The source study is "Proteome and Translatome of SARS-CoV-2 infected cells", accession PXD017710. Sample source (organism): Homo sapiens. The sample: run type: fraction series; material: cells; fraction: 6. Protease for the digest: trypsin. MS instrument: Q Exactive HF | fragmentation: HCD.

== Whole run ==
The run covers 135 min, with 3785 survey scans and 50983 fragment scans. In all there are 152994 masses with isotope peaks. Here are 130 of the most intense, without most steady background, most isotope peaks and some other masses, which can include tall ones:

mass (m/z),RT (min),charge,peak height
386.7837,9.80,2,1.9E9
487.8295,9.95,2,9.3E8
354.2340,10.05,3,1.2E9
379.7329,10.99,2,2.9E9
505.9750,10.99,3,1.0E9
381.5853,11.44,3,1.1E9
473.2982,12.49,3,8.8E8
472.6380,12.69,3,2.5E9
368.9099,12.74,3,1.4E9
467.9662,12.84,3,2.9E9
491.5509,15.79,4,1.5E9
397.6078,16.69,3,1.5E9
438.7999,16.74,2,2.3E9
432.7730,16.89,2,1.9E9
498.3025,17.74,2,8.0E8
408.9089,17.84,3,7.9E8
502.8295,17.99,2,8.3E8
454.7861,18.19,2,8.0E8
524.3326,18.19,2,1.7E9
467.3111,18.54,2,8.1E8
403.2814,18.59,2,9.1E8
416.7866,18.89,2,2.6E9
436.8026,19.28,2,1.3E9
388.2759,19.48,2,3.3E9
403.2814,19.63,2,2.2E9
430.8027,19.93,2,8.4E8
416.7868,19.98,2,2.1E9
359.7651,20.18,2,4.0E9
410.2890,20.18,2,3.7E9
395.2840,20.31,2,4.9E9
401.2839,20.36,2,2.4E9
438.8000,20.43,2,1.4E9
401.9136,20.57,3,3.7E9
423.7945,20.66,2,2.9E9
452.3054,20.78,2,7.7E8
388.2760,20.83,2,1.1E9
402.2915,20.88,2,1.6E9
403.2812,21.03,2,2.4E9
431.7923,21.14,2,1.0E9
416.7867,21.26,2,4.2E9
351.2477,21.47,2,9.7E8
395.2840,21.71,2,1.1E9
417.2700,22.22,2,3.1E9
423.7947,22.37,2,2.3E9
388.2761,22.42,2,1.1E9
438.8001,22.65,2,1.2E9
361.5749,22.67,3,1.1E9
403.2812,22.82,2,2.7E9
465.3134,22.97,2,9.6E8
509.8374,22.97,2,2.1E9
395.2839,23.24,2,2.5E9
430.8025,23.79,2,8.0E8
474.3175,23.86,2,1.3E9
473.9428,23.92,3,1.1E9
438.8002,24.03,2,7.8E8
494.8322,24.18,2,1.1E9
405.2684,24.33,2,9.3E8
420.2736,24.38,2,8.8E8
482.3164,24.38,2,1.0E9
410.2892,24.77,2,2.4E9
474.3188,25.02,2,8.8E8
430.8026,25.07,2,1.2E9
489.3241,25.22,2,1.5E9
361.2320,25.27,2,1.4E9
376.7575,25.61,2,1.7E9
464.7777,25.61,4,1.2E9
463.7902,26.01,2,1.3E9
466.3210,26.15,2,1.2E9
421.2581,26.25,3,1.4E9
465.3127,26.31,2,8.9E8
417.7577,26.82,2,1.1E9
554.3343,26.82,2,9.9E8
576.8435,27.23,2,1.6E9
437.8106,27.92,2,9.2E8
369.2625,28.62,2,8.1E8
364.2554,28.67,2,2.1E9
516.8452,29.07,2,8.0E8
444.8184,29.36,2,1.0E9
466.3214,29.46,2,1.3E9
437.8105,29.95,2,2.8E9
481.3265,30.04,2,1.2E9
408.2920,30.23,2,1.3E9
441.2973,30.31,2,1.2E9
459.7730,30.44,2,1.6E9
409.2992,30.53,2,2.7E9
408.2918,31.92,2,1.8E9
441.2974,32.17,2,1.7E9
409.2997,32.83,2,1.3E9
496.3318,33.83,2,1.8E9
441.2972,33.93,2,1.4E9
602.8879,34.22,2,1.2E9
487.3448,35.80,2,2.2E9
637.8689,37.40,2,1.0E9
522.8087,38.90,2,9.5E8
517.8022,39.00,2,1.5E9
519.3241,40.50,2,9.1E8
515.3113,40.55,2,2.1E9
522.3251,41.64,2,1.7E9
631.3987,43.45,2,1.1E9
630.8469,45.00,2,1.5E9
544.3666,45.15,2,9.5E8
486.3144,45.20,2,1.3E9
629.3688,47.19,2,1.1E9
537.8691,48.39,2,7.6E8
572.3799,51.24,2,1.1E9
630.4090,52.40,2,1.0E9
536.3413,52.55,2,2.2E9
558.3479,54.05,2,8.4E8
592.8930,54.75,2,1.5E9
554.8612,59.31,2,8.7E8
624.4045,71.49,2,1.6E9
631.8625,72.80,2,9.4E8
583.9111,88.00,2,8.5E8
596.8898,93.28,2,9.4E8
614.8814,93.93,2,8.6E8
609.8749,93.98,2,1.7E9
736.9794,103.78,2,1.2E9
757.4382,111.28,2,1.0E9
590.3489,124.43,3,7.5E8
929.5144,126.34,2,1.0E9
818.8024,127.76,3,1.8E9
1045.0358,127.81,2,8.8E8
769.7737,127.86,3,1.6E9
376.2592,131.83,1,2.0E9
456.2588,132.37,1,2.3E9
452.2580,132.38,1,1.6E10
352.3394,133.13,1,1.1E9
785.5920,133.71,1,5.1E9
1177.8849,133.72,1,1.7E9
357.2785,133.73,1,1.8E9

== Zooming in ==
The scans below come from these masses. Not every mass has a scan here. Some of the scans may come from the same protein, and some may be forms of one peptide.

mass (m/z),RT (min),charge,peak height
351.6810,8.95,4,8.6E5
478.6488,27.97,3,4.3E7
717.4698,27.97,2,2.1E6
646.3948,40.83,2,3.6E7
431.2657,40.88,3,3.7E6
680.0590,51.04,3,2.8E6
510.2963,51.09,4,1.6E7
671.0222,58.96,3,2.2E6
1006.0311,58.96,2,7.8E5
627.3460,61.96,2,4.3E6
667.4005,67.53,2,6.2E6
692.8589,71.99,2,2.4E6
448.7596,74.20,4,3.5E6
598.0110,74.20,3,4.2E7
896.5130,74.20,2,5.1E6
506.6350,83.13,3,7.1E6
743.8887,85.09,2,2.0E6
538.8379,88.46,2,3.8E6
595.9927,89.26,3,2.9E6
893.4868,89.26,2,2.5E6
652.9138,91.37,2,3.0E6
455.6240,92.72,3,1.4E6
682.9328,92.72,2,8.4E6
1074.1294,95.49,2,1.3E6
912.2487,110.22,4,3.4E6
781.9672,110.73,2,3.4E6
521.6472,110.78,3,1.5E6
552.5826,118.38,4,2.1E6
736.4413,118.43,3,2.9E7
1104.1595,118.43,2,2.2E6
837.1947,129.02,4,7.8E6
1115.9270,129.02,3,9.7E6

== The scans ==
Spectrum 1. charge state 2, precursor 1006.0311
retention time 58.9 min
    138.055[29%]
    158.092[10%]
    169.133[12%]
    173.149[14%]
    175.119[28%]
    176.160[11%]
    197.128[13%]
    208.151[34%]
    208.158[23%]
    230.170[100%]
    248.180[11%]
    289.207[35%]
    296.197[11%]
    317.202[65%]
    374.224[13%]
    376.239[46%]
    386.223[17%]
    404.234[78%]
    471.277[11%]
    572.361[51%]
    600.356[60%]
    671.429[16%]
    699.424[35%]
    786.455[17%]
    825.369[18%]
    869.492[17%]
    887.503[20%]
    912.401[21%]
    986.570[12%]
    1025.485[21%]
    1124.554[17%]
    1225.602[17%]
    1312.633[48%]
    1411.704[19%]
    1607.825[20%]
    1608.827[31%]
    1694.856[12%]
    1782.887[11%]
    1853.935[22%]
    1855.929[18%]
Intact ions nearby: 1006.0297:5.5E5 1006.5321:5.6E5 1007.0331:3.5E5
Candidate: (tmt)-SSPVVSTVLSGSSGSSSTR (very strong, 99%)
Peak annotations:
* 158.092 = y1-NH3
* 169.133 = internal-PV-CO
* 175.119 = y1
* 197.128 = internal-PV
* 230.170 = cleaved tag
* 289.207 = a1
* 296.197 = internal-PVV
* 317.202 = b1
* 376.239 = a2
* 386.223 = b2-H2O
* 404.234 = b2
* 572.361 = a4
* 600.356 = b4
* 671.429 = a5
* 699.424 = b5
* 786.455 = b6
* 825.369 = y9
* 869.492 = b7-H2O
* 887.503 = b7
* 912.401 = y10
* 986.570 = b8
* 1025.485 = y11
* 1124.554 = y12
* 1225.602 = y13
* 1312.633 = y14
* 1411.704 = y15
* 1607.825 = y17
* 1608.827 = y17 isotope
* 1694.856 = y18

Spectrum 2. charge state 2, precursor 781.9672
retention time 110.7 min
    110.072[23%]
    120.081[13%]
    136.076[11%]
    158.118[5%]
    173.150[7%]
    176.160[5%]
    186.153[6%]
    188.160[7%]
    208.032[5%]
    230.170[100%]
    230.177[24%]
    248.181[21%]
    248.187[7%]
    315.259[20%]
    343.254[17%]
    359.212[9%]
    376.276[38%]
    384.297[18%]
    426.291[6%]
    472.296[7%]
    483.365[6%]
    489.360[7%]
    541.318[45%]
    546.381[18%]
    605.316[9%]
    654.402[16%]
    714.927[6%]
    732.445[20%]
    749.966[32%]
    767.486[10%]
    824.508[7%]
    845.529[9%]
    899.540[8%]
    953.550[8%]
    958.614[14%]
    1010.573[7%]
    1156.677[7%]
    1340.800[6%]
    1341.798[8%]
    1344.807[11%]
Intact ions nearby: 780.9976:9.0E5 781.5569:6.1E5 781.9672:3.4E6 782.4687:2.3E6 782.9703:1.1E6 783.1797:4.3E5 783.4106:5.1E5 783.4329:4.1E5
Candidate: (tmt)-LM(ox)DLLGEGLK(tmt) (very strong, 99%)
Peak annotations:
* 230.170 = cleaved tag
* 315.259 = a1
* 343.254 = b1
* 376.276 = y1
* 426.291 = b2-CH4SO
* 489.360 = y2
* 541.318 = b3-CH4SO
* 546.381 = y3
* 605.316 = b3
* 654.402 = b4-CH4SO
* 732.445 = y5
* 749.966 = prec-CH4SO++
* 767.486 = b5-CH4SO
* 824.508 = b6-CH4SO
* 845.529 = y6
* 953.550 = b7-CH4SO
* 958.614 = y7
* 1010.573 = b8-CH4SO
* 1156.677 = y9-CH4SO

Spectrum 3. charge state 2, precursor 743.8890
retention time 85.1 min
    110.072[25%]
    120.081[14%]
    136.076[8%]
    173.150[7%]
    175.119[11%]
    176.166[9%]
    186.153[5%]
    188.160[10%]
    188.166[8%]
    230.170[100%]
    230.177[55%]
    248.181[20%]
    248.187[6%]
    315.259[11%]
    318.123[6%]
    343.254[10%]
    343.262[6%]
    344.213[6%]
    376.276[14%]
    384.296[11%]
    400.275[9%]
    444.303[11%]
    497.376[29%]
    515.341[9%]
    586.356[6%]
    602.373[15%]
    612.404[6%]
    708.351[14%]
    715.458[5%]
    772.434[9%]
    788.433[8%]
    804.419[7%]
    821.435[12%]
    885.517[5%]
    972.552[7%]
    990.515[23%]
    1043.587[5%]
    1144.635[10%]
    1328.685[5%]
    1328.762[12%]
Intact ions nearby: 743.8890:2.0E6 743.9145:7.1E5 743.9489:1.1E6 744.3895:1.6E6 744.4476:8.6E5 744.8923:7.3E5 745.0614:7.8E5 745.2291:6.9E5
Candidate: (tmt)-NYSNLLAFC(cam)R (strong, 90%)
Peak annotations:
* 120.081 = Imm-F
* 136.076 = Imm-Y
* 175.119 = y1
* 230.170 = cleaved tag
* 318.123 = y2-NH3
* 344.213 = b1
* 708.351 = b4
* 804.419 = b5-NH3
* 821.435 = b5

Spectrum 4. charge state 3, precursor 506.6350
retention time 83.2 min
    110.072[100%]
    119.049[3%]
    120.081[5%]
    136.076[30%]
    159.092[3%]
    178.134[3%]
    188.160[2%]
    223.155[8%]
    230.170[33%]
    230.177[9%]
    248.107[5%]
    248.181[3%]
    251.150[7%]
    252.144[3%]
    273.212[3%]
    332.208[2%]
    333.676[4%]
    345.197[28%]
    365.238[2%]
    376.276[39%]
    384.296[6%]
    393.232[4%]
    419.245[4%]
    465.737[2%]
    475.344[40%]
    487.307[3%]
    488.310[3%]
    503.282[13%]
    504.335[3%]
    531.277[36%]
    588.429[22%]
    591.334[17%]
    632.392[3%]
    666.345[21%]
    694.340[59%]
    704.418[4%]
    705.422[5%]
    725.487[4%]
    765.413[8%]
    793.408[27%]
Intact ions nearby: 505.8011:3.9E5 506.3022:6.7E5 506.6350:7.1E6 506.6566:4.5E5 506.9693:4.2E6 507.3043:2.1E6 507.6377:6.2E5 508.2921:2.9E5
Candidate: (tmt)-DWYVHLVK(tmt) (very strong, 99%)
Peak annotations:
* 110.072 = Imm-H
* 136.076 = Imm-Y
* 159.092 = Imm-W
* 223.155 = internal-HL-CO
* 230.170 = cleaved tag
* 251.150 = internal-HL
* 345.197 = b1
* 376.276 = y1
* 465.737 = b5++
* 475.344 = y2
* 503.282 = a2
* 531.277 = b2
* 588.429 = y3
* 666.345 = a3
* 694.340 = b3
* 725.487 = y4
* 765.413 = a4
* 793.408 = b4

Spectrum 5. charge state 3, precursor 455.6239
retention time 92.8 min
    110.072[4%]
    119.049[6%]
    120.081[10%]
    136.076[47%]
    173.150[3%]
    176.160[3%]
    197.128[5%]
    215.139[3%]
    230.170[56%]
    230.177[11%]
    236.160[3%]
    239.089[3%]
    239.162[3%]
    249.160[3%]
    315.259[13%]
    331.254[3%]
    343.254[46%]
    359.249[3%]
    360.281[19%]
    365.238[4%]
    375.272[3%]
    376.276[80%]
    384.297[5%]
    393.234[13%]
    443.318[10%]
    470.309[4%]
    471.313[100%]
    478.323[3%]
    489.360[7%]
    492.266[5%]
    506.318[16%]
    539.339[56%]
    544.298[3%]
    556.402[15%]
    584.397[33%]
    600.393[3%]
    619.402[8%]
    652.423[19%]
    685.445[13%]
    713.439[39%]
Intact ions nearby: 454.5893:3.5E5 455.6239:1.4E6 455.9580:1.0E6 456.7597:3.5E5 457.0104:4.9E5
Candidate: (tmt)-LQLELYK(tmt) (very strong, 99%)
Peak annotations:
* 136.076 = Imm-Y
* 230.170 = cleaved tag
* 315.259 = a1
* 343.254 = b1
* 359.249 = y1-NH3
* 376.276 = y1
* 443.318 = a2
* 471.313 = b2
* 539.339 = y2
* 556.402 = a3
* 584.397 = b3
* 652.423 = y3
* 685.445 = a4
* 713.439 = b4

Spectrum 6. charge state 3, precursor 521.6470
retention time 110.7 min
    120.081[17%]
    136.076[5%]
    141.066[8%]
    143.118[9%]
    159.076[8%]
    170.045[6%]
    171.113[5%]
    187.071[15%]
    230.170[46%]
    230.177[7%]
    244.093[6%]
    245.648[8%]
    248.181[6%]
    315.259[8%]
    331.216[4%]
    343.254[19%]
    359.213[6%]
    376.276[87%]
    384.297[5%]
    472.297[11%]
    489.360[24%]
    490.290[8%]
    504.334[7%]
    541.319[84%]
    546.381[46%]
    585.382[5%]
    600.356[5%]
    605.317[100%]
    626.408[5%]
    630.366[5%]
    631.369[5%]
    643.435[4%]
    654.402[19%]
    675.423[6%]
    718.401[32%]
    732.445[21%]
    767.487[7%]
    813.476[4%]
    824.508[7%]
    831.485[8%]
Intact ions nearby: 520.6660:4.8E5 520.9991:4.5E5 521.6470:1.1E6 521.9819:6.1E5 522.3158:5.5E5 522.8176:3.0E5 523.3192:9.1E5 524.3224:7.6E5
The same neutral mass as scan 2, in a different charge state and at about the same time. The peaks in common include scan 2's b1, b3, y1, y2, y3 and y5.
Candidate: (tmt)-LM(ox)DLLGEGLK(tmt) (very strong, 99%)
Peak annotations:
* 143.118 = internal-LG-CO
* 159.076 = internal-GE-CO
* 171.113 = internal-LG
* 187.071 = internal-GE
* 230.170 = cleaved tag
* 244.093 = internal-GEG
* 315.259 = a1
* 343.254 = b1
* 376.276 = y1
* 489.360 = y2
* 490.290 = b2
* 541.319 = b3-CH4SO
* 546.381 = y3
* 605.317 = b3
* 654.402 = b4-CH4SO
* 675.423 = y4
* 718.401 = b4
* 732.445 = y5
* 767.487 = b5-CH4SO
* 813.476 = b5-H2O
* 824.508 = b6-CH4SO
* 831.485 = b5

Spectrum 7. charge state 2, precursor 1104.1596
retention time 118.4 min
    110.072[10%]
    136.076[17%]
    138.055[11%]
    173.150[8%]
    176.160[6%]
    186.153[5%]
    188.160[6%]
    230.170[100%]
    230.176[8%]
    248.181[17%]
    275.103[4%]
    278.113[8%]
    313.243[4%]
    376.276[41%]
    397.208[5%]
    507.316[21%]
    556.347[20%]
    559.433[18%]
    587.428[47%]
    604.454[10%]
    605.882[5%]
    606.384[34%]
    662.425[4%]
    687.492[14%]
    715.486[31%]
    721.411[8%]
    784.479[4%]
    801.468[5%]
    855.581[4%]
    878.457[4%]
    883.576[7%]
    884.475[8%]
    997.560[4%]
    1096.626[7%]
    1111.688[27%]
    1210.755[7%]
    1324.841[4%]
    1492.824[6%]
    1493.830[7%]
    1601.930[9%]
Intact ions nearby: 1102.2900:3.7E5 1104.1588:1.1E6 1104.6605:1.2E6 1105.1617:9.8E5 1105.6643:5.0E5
Candidate: (tmt)-K(tmt)QPALDVLYDVMK(tmt) (very strong, 99%)
Peak annotations:
* 136.076 = Imm-Y
* 230.170 = cleaved tag
* 376.276 = y1
* 397.208 = internal-PALD
* 507.316 = y2
* 556.347 = b6++
* 559.433 = a1
* 587.428 = b1
* 605.882 = b7++
* 606.384 = y3
* 662.425 = b8++
* 687.492 = a2
* 715.486 = b2
* 721.411 = y4
* 801.468 = b10++
* 855.581 = a4
* 883.576 = b4
* 884.475 = y5
* 997.560 = y6
* 1096.626 = y7
* 1111.688 = b6
* 1210.755 = b7
* 1492.824 = y11
* 1493.830 = y11 isotope
* 1601.930 = b10

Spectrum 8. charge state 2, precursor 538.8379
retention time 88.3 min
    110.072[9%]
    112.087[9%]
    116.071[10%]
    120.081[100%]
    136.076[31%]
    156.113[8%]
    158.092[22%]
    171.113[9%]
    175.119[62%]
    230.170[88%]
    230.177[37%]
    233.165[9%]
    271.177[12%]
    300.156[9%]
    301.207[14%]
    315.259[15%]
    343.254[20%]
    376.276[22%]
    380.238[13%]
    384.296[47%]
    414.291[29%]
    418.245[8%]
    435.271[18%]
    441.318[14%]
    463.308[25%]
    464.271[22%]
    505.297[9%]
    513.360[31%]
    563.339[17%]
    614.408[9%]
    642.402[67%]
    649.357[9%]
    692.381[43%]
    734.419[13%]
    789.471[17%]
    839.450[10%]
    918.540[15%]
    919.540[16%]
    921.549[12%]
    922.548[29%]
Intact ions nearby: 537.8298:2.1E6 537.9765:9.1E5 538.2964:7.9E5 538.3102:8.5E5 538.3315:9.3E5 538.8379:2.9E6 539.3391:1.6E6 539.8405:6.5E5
Candidate: (tmt)-IAVEFLR (very strong, 99%)
Peak annotations:
* 112.087 = Imm-R-NH3
* 120.081 = Imm-F
* 158.092 = y1-NH3
* 171.113 = internal-AV
* 175.119 = y1
* 230.170 = cleaved tag
* 271.177 = y2-NH3
* 300.156 = internal-AVE
* 315.259 = a1
* 343.254 = b1
* 414.291 = b2
* 418.245 = y3-NH3
* 435.271 = y3
* 513.360 = b3
* 614.408 = a4
* 642.402 = b4
* 734.419 = y6
* 789.471 = b5

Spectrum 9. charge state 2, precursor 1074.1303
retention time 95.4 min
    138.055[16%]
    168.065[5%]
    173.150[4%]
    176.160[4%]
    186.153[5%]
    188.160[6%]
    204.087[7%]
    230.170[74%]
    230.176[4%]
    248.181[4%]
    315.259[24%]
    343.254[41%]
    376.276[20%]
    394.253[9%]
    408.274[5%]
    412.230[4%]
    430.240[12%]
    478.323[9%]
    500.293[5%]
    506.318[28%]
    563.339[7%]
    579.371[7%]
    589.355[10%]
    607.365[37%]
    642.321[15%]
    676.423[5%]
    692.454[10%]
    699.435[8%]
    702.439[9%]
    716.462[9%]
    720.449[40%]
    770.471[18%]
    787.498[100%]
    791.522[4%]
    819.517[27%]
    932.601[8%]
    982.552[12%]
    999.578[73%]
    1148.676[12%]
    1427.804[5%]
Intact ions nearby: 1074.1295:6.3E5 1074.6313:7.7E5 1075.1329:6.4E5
Candidate: (tmt)-LYTLVLTDPDAPSRK(tmt) (very strong, 99%)
Peak annotations:
* 230.170 = cleaved tag
* 315.259 = a1
* 343.254 = b1
* 376.276 = y1
* 412.230 = internal-APSR
* 478.323 = a2
* 500.293 = y7++
* 506.318 = b2
* 579.371 = a3
* 589.355 = b3-H2O
* 607.365 = b3
* 692.454 = a4
* 699.435 = y4-NH3
* 702.439 = b4-H2O
* 716.462 = y4
* 720.449 = b4
* 770.471 = y5-NH3
* 787.498 = y5
* 791.522 = a5
* 819.517 = b5
* 932.601 = b6
* 982.552 = y7-NH3
* 999.578 = y7
* 1148.676 = b8
* 1427.804 = y11

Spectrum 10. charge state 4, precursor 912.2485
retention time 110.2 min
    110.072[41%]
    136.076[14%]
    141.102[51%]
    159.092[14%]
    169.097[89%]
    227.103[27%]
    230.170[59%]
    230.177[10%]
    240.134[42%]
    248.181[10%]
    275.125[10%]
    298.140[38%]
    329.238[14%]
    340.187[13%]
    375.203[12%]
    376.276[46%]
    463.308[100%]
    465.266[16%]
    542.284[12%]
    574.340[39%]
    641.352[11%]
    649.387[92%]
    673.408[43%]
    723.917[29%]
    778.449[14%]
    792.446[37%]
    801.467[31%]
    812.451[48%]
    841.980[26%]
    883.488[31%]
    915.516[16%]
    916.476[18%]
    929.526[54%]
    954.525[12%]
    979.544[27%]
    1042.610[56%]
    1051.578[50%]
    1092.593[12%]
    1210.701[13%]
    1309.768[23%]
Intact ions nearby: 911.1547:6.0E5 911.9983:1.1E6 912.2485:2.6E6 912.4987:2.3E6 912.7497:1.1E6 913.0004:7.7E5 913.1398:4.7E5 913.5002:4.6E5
Candidate: (tmt)-VSGTVQQLPAVHHVFQPELPAEPAAYWSK(tmt) with an M+1 precursor (very strong, 99%)
Peak annotations:
* 110.072 = Imm-H
* 136.076 = Imm-Y
* 141.102 = internal-PA-CO
* 159.092 = Imm-W
* 169.097 = internal-PA
* 227.103 = internal-PE
* 230.170 = cleaved tag
* 240.134 = internal-PAA
* 275.125 = internal-HH
* 298.140 = internal-PAE
* 329.238 = b1
* 340.187 = internal-PEL
* 375.203 = internal-VFQ
* 376.276 = y1
* 463.308 = y2
* 542.284 = internal-PAVHH
* 574.340 = b4
* 641.352 = internal-PAVHHV
* 649.387 = y3
* 673.408 = b5
* 723.917 = b12++
* 792.446 = b13++
* 801.467 = b6
* 812.451 = y4
* 841.980 = b14++
* 883.488 = y5
* 915.516 = b15++
* 929.526 = b7
* 954.525 = y6
* 979.544 = b16++
* 1042.610 = b8
* 1051.578 = y7
* 1092.593 = b18++
* 1210.701 = b10
* 1309.768 = b11

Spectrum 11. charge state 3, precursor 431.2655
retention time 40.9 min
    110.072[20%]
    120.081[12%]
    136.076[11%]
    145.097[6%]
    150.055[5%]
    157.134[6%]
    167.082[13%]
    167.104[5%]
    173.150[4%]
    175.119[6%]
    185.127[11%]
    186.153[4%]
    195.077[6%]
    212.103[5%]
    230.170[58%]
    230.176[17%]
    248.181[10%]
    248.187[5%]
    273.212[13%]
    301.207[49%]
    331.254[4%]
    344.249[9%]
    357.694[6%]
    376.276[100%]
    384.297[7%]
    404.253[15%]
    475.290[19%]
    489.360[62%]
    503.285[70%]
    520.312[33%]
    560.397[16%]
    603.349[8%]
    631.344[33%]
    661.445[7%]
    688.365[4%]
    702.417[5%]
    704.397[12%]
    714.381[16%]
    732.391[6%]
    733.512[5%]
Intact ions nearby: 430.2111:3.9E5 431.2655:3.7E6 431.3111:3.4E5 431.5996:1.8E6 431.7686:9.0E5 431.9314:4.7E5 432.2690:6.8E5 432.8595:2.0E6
Candidate: (tmt)-AMAQTAIK(tmt) (very strong, 99%)
Peak annotations:
* 157.134 = internal-AI-CO
* 185.127 = internal-AI
* 230.170 = cleaved tag
* 273.212 = a1
* 301.207 = b1
* 376.276 = y1
* 404.253 = a2
* 475.290 = a3
* 489.360 = y2
* 503.285 = b3
* 560.397 = y3
* 603.349 = a4
* 631.344 = b4
* 661.445 = y4
* 704.397 = a5
* 714.381 = b5-H2O
* 732.391 = b5

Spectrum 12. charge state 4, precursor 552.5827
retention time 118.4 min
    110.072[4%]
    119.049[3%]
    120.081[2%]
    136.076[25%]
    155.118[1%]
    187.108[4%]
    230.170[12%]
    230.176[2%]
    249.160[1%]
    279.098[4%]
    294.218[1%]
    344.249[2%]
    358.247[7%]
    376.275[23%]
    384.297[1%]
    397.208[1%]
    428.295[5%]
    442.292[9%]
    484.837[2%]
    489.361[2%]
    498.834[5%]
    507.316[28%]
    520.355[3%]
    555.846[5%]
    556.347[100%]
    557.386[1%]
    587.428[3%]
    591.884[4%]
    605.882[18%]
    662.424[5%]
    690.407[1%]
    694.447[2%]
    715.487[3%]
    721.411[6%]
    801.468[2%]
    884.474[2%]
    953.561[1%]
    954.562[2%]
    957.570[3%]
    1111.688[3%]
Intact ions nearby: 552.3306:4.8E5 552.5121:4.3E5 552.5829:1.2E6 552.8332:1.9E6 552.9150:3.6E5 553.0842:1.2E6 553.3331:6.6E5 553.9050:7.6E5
The same neutral mass as scan 7, in a different charge state and at about the same time. Shared peaks include scan 7's b6++, b7++, b8++, b10++, y1, y2, y4 and y5.
Candidate: (tmt)-K(tmt)QPALDVLYDVMK(tmt) (very strong, 99%)
Peak annotations:
* 136.076 = Imm-Y
* 230.170 = cleaved tag
* 279.098 = internal-YD
* 294.218 = b1++
* 358.247 = b2++
* 376.275 = y1
* 397.208 = internal-PALD
* 442.292 = b4++
* 498.834 = b5++
* 507.316 = y2
* 556.347 = b6++
* 587.428 = b1
* 605.882 = b7++
* 662.424 = b8++
* 715.487 = b2
* 721.411 = y4
* 801.468 = b10++
* 884.474 = y5
* 1111.688 = b6

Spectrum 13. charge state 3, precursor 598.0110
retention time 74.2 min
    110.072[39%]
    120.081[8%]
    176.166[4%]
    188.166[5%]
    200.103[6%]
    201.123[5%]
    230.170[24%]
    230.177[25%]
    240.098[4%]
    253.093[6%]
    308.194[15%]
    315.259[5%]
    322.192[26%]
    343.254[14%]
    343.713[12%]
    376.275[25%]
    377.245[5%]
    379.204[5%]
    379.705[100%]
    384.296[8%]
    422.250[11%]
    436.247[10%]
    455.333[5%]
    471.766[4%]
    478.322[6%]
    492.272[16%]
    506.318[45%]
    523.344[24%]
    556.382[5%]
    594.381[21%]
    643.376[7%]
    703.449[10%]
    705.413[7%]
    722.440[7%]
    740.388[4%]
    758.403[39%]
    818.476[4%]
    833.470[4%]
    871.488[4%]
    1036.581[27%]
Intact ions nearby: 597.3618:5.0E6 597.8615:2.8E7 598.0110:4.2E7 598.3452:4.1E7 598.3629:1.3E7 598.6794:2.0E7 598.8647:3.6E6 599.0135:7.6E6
Candidate: (tmt)-LYHDIAQQAFK(tmt) (very strong, 99%)
Peak annotations:
* 110.072 = Imm-H
* 120.081 = Imm-F
* 200.103 = internal-AQ
* 230.170 = cleaved tag
* 253.093 = internal-HD
* 315.259 = a1
* 322.192 = b3++
* 343.254 = b1
* 376.275 = y1
* 379.705 = b4++
* 436.247 = b5++
* 471.766 = b6++
* 478.322 = a2
* 506.318 = b2
* 523.344 = y2
* 594.381 = y3
* 643.376 = b3
* 705.413 = y4-NH3
* 722.440 = y4
* 740.388 = b4-H2O
* 758.403 = b4
* 833.470 = y5-NH3
* 871.488 = b5

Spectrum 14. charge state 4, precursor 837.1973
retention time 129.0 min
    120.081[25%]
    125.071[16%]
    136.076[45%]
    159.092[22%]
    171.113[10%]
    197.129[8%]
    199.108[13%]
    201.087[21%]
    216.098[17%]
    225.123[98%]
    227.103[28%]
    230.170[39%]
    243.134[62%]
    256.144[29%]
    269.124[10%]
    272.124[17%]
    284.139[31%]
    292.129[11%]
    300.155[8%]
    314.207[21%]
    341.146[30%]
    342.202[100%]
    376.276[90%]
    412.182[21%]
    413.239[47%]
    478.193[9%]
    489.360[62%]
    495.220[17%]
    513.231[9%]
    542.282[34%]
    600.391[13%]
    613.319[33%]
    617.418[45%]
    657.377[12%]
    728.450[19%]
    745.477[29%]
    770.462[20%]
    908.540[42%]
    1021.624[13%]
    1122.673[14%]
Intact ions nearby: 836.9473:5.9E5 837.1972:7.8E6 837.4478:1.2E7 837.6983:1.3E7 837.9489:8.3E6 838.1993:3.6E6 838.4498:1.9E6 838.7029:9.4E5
Candidate: (ac)-SLVAEAFVSQIAAAEPWPENATLYQQLK(tmt) (strong, 90%)
Peak annotations:
* 120.081 = Imm-F
* 136.076 = Imm-Y
* 159.092 = Imm-W
* 171.113 = internal-VA
* 199.108 = internal-EP-CO
* 201.087 = internal-AE
* 216.098 = internal-SQ
* 225.123 = b2-H2O
* 227.103 = internal-EP
* 230.170 = cleaved tag
* 243.134 = b2
* 256.144 = internal-PW-CO
* 272.124 = internal-AEA
* 284.139 = internal-PW
* 292.129 = internal-YQ
* 300.155 = internal-VAE
* 314.207 = a3
* 341.146 = internal-PEN
* 342.202 = b3
* 376.276 = y1
* 412.182 = internal-PENA
* 413.239 = b4
* 489.360 = y2
* 513.231 = internal-PENAT
* 542.282 = b5
* 600.391 = y3-NH3
* 613.319 = b6
* 617.418 = y3
* 728.450 = y4-NH3
* 745.477 = y4
* 908.540 = y5
* 1021.624 = y6
* 1122.673 = y7

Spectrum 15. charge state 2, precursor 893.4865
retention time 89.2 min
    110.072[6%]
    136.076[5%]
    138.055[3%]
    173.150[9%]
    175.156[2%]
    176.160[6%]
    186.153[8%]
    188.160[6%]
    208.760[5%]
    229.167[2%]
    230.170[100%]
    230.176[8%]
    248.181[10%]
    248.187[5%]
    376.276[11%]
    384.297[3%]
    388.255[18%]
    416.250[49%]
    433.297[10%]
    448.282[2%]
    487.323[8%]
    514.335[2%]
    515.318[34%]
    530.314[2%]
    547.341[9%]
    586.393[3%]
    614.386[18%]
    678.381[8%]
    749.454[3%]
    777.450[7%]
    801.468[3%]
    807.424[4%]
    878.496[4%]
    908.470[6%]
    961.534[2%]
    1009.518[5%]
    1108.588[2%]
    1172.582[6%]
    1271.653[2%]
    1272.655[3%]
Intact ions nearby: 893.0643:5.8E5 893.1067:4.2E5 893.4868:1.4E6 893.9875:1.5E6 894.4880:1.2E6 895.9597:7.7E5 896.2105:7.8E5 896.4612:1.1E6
Candidate: (tmt)-WVVYTTEMNGK(tmt) (very strong, 99%)
Peak annotations:
* 136.076 = Imm-Y
* 230.170 = cleaved tag
* 376.276 = y1
* 388.255 = a1
* 416.250 = b1
* 433.297 = y2
* 487.323 = a2
* 515.318 = b2
* 530.314 = y3-NH3
* 547.341 = y3
* 586.393 = a3
* 614.386 = b3
* 678.381 = y4
* 749.454 = a4
* 777.450 = b4
* 807.424 = y5
* 878.496 = b5
* 908.470 = y6
* 961.534 = b6-H2O
* 1009.518 = y7
* 1108.588 = b7
* 1172.582 = y8
* 1271.653 = y9
* 1272.655 = y9 isotope

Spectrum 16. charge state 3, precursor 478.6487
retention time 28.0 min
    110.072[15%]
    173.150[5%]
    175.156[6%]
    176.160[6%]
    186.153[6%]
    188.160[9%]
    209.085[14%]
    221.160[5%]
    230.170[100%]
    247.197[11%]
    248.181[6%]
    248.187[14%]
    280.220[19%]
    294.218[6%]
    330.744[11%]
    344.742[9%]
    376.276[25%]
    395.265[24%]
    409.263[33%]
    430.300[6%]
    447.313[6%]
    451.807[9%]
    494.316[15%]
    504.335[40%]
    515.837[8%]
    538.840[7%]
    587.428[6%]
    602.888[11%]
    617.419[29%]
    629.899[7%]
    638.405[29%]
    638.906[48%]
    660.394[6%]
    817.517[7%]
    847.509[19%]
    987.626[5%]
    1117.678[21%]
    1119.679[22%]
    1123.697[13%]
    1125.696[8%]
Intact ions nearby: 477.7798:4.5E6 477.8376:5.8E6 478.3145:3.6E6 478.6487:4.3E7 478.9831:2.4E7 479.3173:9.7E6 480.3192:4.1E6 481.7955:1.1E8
Candidate: (tmt)-K(tmt)TELGAK(tmt) (very strong, 99%)
Peak annotations:
* 230.170 = cleaved tag
* 294.218 = b1++
* 344.742 = b2++
* 376.276 = y1
* 409.263 = b3++
* 447.313 = y2
* 494.316 = b5++
* 504.335 = y3
* 587.428 = b1
* 617.419 = y4
* 817.517 = b3
* 847.509 = y6
* 987.626 = b5

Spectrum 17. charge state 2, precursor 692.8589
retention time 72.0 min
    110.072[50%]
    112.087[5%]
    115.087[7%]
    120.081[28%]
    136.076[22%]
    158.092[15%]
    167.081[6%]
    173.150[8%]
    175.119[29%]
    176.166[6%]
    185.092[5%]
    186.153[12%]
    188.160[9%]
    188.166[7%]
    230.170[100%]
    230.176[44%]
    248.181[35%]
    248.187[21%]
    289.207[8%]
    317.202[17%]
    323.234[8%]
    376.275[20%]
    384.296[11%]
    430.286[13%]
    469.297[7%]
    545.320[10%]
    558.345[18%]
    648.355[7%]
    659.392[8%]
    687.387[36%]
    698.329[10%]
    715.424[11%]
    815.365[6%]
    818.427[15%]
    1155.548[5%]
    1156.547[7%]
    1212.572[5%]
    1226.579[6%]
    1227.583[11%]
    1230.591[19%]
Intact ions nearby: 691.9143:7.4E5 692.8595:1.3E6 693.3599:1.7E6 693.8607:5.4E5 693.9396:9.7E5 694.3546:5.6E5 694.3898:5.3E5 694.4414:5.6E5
Candidate: (tmt)-SLQEMFSGTR (very strong, 99%)
Peak annotations:
* 112.087 = Imm-R-NH3
* 120.081 = Imm-F
* 158.092 = y1-NH3
* 175.119 = y1
* 230.170 = cleaved tag
* 289.207 = a1
* 317.202 = b1
* 430.286 = b2
* 558.345 = b3
* 659.392 = a4
* 687.387 = b4
* 698.329 = y6
* 818.427 = b5

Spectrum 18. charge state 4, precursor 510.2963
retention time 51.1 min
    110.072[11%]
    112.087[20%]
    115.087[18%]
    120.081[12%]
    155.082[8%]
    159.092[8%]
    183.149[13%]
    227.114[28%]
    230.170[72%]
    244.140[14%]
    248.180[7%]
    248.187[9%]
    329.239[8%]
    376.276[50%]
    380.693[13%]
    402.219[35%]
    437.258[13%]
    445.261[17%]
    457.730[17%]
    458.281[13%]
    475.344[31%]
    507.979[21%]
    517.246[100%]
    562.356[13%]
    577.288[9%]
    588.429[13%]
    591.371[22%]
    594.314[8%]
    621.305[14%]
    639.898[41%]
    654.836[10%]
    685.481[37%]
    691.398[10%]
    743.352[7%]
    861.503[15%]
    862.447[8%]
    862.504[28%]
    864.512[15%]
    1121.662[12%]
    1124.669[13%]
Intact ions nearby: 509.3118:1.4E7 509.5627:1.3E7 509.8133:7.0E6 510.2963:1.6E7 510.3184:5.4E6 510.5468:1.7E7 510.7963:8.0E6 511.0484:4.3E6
Candidate: (tmt)-GDDSRPGPWRPLVK(tmt) (very strong, 99%)
Peak annotations:
* 112.087 = Imm-R-NH3
* 155.082 = internal-PG
* 159.092 = Imm-W
* 230.170 = cleaved tag
* 244.140 = internal-SR
* 376.276 = y1
* 380.693 = b5++
* 402.219 = b2
* 457.730 = b7++
* 475.344 = y2
* 507.979 = y11+++
* 517.246 = b3
* 588.429 = y3
* 591.371 = y8++
* 594.314 = internal-PGPWR
* 639.898 = y9++
* 685.481 = y4
* 743.352 = b5-NH3

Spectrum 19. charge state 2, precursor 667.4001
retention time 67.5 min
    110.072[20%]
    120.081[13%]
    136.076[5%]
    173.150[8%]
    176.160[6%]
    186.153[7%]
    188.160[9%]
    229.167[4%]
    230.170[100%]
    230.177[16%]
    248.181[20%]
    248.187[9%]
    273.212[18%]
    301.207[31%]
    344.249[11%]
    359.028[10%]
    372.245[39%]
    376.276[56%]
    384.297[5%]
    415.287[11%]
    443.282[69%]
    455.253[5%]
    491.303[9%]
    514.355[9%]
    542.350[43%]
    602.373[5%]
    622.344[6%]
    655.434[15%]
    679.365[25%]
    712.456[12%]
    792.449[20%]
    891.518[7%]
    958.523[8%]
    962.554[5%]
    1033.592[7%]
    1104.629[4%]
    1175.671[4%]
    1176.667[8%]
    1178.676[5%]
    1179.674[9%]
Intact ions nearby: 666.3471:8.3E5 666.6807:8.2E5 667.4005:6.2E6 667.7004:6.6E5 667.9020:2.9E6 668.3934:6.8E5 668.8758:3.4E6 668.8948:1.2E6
Candidate: (tmt)-AAAVLGMDK(tmt) (very strong, 99%)
Peak annotations:
* 230.170 = cleaved tag
* 273.212 = a1
* 301.207 = b1
* 344.249 = a2
* 372.245 = b2
* 376.276 = y1
* 415.287 = a3
* 443.282 = b3
* 491.303 = y2
* 514.355 = a4
* 542.350 = b4
* 622.344 = y3
* 655.434 = b5
* 679.365 = y4
* 712.456 = b6
* 792.449 = y5
* 891.518 = y6
* 958.523 = b8
* 962.554 = y7
* 1033.592 = y8

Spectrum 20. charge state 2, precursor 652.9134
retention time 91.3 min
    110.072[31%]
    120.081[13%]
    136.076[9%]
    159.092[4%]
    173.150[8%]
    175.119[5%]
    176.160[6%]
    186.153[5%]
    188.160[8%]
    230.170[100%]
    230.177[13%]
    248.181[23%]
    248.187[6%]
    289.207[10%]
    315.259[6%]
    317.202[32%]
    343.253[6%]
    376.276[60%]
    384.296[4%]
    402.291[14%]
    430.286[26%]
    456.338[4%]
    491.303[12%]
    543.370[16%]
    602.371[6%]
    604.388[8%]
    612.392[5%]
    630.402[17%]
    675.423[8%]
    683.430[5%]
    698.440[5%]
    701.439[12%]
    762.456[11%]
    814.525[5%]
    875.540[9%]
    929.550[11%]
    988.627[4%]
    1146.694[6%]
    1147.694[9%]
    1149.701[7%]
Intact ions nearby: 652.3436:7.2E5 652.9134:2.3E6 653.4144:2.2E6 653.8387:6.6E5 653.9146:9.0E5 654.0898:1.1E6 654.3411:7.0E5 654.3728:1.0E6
Candidate: (tmt)-SILSALDK(tmt) (very strong, 99%)
Peak annotations:
* 230.170 = cleaved tag
* 289.207 = a1
* 317.202 = b1
* 376.276 = y1
* 402.291 = a2
* 430.286 = b2
* 491.303 = y2
* 543.370 = b3
* 604.388 = y3
* 612.392 = b4-H2O
* 630.402 = b4
* 675.423 = y4
* 683.430 = b5-H2O
* 701.439 = b5
* 762.456 = y5
* 814.525 = b6
* 875.540 = y6
* 929.550 = b7
* 988.627 = y7

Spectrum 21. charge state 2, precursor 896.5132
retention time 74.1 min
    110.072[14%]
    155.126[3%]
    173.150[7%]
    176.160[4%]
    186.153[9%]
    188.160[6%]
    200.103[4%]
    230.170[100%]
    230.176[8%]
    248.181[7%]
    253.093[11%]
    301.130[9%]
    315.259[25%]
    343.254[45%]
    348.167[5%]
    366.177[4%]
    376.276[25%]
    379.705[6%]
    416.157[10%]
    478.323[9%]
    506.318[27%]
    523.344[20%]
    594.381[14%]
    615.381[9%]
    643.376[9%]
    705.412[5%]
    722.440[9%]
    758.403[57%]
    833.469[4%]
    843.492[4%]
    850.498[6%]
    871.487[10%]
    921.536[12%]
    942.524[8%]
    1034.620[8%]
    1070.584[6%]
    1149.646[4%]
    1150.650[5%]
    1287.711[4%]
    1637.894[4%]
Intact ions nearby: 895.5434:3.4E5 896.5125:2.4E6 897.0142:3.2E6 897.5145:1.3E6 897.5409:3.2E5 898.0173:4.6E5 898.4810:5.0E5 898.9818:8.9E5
The same neutral mass as scan 13, in a different charge state and at about the same time. Recurring here: scan 13's b2, b3, b4, b5, y1, y2, y3 and y4.
Candidate: (tmt)-LYHDIAQQAFK(tmt) (very strong, 99%)
Peak annotations:
* 110.072 = Imm-H
* 200.103 = internal-AQ
* 230.170 = cleaved tag
* 253.093 = internal-HD
* 301.130 = internal-YH
* 315.259 = a1
* 343.254 = b1
* 366.177 = internal-HDI
* 376.276 = y1
* 416.157 = internal-YHD
* 478.323 = a2
* 506.318 = b2
* 523.344 = y2
* 594.381 = y3
* 615.381 = a3
* 643.376 = b3
* 705.412 = y4-NH3
* 722.440 = y4
* 758.403 = b4
* 833.469 = y5-NH3
* 843.492 = a5
* 850.498 = y5
* 871.487 = b5
* 921.536 = y6
* 942.524 = b6
* 1034.620 = y7
* 1070.584 = b7
* 1149.646 = y8
* 1150.650 = y8 isotope

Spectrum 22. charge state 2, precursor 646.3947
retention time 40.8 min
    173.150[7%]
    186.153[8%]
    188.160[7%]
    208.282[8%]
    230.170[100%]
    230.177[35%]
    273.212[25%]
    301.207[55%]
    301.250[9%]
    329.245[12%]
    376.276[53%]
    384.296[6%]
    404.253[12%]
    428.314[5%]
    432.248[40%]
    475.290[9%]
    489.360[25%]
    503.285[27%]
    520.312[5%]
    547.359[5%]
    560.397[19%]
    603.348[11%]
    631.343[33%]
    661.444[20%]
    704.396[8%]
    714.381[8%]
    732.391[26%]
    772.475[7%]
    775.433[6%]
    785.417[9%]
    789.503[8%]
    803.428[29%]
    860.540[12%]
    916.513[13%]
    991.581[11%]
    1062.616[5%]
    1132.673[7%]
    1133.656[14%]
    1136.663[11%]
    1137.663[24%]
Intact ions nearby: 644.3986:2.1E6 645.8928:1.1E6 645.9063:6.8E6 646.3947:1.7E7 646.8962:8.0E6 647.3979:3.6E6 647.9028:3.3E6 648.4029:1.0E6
Same neutral mass as scan 11, in a different charge state and at about the same time. The peaks in common include that scan's b1, b3, b4, b5, y1, y2, y3 and y4.
Candidate: (tmt)-AMAQTAIK(tmt) (very strong, 99%)
Peak annotations:
* 230.170 = cleaved tag
* 273.212 = a1
* 301.207 = b1
* 376.276 = y1
* 404.253 = a2
* 432.248 = b2
* 475.290 = a3
* 489.360 = y2
* 503.285 = b3
* 560.397 = y3
* 603.348 = a4
* 631.343 = b4
* 661.444 = y4
* 704.396 = a5
* 714.381 = b5-H2O
* 732.391 = b5
* 772.475 = y5-NH3
* 775.433 = a6
* 785.417 = b6-H2O
* 789.503 = y5
* 803.428 = b6
* 860.540 = y6
* 916.513 = b7
* 991.581 = y7

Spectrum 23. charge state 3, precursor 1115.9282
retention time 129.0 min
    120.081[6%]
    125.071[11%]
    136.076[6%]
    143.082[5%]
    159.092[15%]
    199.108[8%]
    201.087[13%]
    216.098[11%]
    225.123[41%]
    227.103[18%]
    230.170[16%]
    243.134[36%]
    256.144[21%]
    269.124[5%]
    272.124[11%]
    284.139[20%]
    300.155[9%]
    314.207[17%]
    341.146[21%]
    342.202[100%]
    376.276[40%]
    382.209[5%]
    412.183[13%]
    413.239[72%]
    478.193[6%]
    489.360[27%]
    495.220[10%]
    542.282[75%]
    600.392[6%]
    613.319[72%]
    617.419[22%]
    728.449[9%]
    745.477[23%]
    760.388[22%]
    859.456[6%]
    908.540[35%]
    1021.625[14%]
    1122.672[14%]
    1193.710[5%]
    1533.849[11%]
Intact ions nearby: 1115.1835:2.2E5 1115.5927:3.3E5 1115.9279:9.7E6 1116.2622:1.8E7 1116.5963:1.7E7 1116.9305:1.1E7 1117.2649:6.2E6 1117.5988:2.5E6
The same neutral mass as scan 14, in a different charge state and at about the same time. Recurring here: scan 14's b6, y1, y2, y3, y4, y5, y6 and y7.
Candidate: (ac)-SLVAEAFVSQIAAAEPWPENATLYQQLK(tmt) (very strong, 99%)
Peak annotations:
* 120.081 = Imm-F
* 136.076 = Imm-Y
* 143.082 = internal-AA
* 159.092 = Imm-W
* 199.108 = internal-EP-CO
* 201.087 = internal-AE
* 216.098 = internal-SQ
* 225.123 = b2-H2O
* 227.103 = internal-EP
* 230.170 = cleaved tag
* 243.134 = b2
* 256.144 = internal-PW-CO
* 272.124 = internal-AEA
* 284.139 = internal-PW
* 300.155 = internal-VAE
* 314.207 = a3
* 341.146 = internal-PEN
* 342.202 = b3
* 376.276 = y1
* 412.183 = internal-PENA
* 413.239 = b4
* 489.360 = y2
* 542.282 = b5
* 600.392 = y3-NH3
* 613.319 = b6
* 617.419 = y3
* 728.449 = y4-NH3
* 745.477 = y4
* 760.388 = b7
* 859.456 = b8
* 908.540 = y5
* 1021.625 = y6
* 1122.672 = y7
* 1193.710 = y8
* 1533.849 = y11

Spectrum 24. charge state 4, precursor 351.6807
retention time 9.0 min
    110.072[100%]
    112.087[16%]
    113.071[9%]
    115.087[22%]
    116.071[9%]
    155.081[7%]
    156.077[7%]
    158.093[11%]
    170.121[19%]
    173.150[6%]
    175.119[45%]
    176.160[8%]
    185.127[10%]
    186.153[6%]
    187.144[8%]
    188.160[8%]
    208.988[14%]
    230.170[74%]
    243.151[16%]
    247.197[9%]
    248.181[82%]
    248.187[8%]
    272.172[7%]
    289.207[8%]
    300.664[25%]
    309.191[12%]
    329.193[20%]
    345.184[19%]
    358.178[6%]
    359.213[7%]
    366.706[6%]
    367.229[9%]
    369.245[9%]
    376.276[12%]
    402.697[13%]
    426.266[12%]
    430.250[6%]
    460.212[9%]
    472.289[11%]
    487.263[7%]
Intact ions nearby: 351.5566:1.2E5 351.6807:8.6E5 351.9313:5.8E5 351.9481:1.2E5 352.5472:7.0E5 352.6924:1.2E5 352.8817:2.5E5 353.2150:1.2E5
Candidate: (tmt)-RGMDDDRGPR (very strong, 99%)
Peak annotations:
* 112.087 = Imm-R-NH3
* 158.093 = y1-NH3
* 175.119 = y1
* 230.170 = cleaved tag
* 243.151 = y4++
* 272.172 = y2
* 300.664 = y5++
* 329.193 = y3
* 345.184 = b4++
* 358.178 = y6++
* 402.697 = b5++
* 426.266 = b2-NH3
* 460.212 = b6++

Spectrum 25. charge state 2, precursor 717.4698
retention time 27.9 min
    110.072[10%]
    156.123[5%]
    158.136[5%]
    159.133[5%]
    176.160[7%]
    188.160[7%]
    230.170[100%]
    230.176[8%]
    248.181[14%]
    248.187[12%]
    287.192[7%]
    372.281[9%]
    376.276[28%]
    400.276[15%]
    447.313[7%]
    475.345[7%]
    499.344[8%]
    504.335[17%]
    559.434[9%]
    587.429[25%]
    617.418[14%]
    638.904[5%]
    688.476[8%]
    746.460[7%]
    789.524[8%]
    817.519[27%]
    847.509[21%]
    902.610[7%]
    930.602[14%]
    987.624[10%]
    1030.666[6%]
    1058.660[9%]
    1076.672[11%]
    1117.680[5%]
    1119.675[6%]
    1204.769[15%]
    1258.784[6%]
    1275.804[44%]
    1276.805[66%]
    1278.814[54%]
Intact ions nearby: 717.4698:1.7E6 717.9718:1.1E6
Same neutral mass as scan 16, at another charge and at about the same time. Shared peaks include scan 16's b1, b3, b5, y1, y2, y3, y4 and y6.
Candidate: (tmt)-K(tmt)TELGAK(tmt) (very strong, 99%)
Peak annotations:
* 230.170 = cleaved tag
* 376.276 = y1
* 447.313 = y2
* 504.335 = y3
* 559.434 = a1
* 587.429 = b1
* 617.418 = y4
* 688.476 = b2
* 746.460 = y5
* 789.524 = a3
* 817.519 = b3
* 847.509 = y6
* 902.610 = a4
* 930.602 = b4
* 987.624 = b5
* 1030.666 = a6
* 1058.660 = b6

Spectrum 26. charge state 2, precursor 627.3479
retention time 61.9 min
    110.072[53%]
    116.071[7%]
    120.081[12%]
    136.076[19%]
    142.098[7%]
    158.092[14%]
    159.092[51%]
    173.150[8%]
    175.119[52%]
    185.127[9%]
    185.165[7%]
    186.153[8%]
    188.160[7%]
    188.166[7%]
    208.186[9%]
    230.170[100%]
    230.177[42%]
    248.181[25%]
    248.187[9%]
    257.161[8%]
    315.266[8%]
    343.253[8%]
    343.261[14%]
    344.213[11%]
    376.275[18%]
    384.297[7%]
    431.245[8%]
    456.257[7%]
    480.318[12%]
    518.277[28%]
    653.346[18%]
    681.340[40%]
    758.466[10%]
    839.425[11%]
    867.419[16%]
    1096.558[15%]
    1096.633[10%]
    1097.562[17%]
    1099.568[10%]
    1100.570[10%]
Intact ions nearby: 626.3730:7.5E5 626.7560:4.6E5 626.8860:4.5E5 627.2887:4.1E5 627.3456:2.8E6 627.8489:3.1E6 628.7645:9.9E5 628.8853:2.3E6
Candidate: (tmt)-NSSYWLVR (very strong, 99%)
Peak annotations:
* 136.076 = Imm-Y
* 158.092 = y1-NH3
* 159.092 = Imm-W
* 175.119 = y1
* 230.170 = cleaved tag
* 257.161 = y2-NH3
* 344.213 = b1
* 431.245 = b2
* 518.277 = b3
* 653.346 = a4
* 681.340 = b4
* 839.425 = a5
* 867.419 = b5

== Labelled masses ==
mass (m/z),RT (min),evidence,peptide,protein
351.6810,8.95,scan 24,(tmt)-RGMDDDRGPR,EIF3A
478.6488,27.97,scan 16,(tmt)-K(tmt)TELGAK(tmt),EIF3A
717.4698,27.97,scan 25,(tmt)-K(tmt)TELGAK(tmt),EIF3A
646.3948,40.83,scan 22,(tmt)-AMAQTAIK(tmt),CELF1
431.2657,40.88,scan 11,(tmt)-AMAQTAIK(tmt),CELF1
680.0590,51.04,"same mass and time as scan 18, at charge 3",(tmt)-GDDSRPGPWRPLVK(tmt),EIF3A
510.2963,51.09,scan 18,(tmt)-GDDSRPGPWRPLVK(tmt),EIF3A
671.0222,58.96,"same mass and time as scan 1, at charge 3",(tmt)-SSPVVSTVLSGSSGSSSTR,SEC24B
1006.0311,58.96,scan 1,(tmt)-SSPVVSTVLSGSSGSSSTR,SEC24B
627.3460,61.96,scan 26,(tmt)-NSSYWLVR,HTT
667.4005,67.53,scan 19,(tmt)-AAAVLGMDK(tmt),HTT
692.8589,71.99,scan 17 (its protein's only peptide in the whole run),(tmt)-SLQEMFSGTR,POLRMT (rests on one peptide)
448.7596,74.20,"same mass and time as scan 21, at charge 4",(tmt)-LYHDIAQQAFK(tmt),EIF3A
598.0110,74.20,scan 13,(tmt)-LYHDIAQQAFK(tmt),EIF3A
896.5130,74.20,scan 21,(tmt)-LYHDIAQQAFK(tmt),EIF3A
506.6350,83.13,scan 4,(tmt)-DWYVHLVK(tmt),HTT
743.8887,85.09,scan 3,(tmt)-NYSNLLAFC(cam)R,MTX2
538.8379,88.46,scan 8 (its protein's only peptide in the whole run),(tmt)-IAVEFLR,COMMD2 (rests on one peptide)
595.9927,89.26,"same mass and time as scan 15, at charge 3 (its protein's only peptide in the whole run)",(tmt)-WVVYTTEMNGK(tmt),NDUFA12 (rests on one peptide)
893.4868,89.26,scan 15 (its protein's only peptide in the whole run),(tmt)-WVVYTTEMNGK(tmt),NDUFA12 (rests on one peptide)
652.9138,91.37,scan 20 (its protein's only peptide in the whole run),(tmt)-SILSALDK(tmt),ICA1 (rests on one peptide)
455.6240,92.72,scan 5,(tmt)-LQLELYK(tmt),HTT
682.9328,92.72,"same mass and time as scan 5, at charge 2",(tmt)-LQLELYK(tmt),HTT
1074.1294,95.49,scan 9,(tmt)-LYTLVLTDPDAPSRK(tmt),PEBP1
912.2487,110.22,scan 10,(tmt)-VSGTVQQLPAVHHVFQPELPAEPAAYWSK(tmt) with an M+1 precursor,HTT
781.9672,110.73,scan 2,(tmt)-LM(ox)DLLGEGLK(tmt),RARS1
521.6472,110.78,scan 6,(tmt)-LM(ox)DLLGEGLK(tmt),RARS1
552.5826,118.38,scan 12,(tmt)-K(tmt)QPALDVLYDVMK(tmt),EIF3A
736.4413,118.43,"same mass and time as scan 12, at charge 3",(tmt)-K(tmt)QPALDVLYDVMK(tmt),EIF3A
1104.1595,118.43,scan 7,(tmt)-K(tmt)QPALDVLYDVMK(tmt),EIF3A
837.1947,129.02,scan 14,(ac)-SLVAEAFVSQIAAAEPWPENATLYQQLK(tmt),MTX2
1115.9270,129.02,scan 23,(ac)-SLVAEAFVSQIAAAEPWPENATLYQQLK(tmt),MTX2

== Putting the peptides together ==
- Scans 3, 14 and 23: 2 peptides of Metaxin-2 (MTX2, O75431). These scans cover residues 2-29 and 238-247 of its 263 residues.
- Scans 4, 5, 10, 19 and 26: 5 peptides of Huntingtin (HTT, P42858). These scans cover residues 166-172, 858-865, 2098-2105, 2176-2204 and 2749-2757 of its 3142 residues.
- Scans 7, 12, 13, 16, 18, 21, 24 and 25: 5 peptides of Eukaryotic translation initiation factor 3 subunit A (EIF3A, Q14152). These scans cover residues 24-36, 173-183, 645-651, 960-969 and 1161-1174 of its 1382 residues.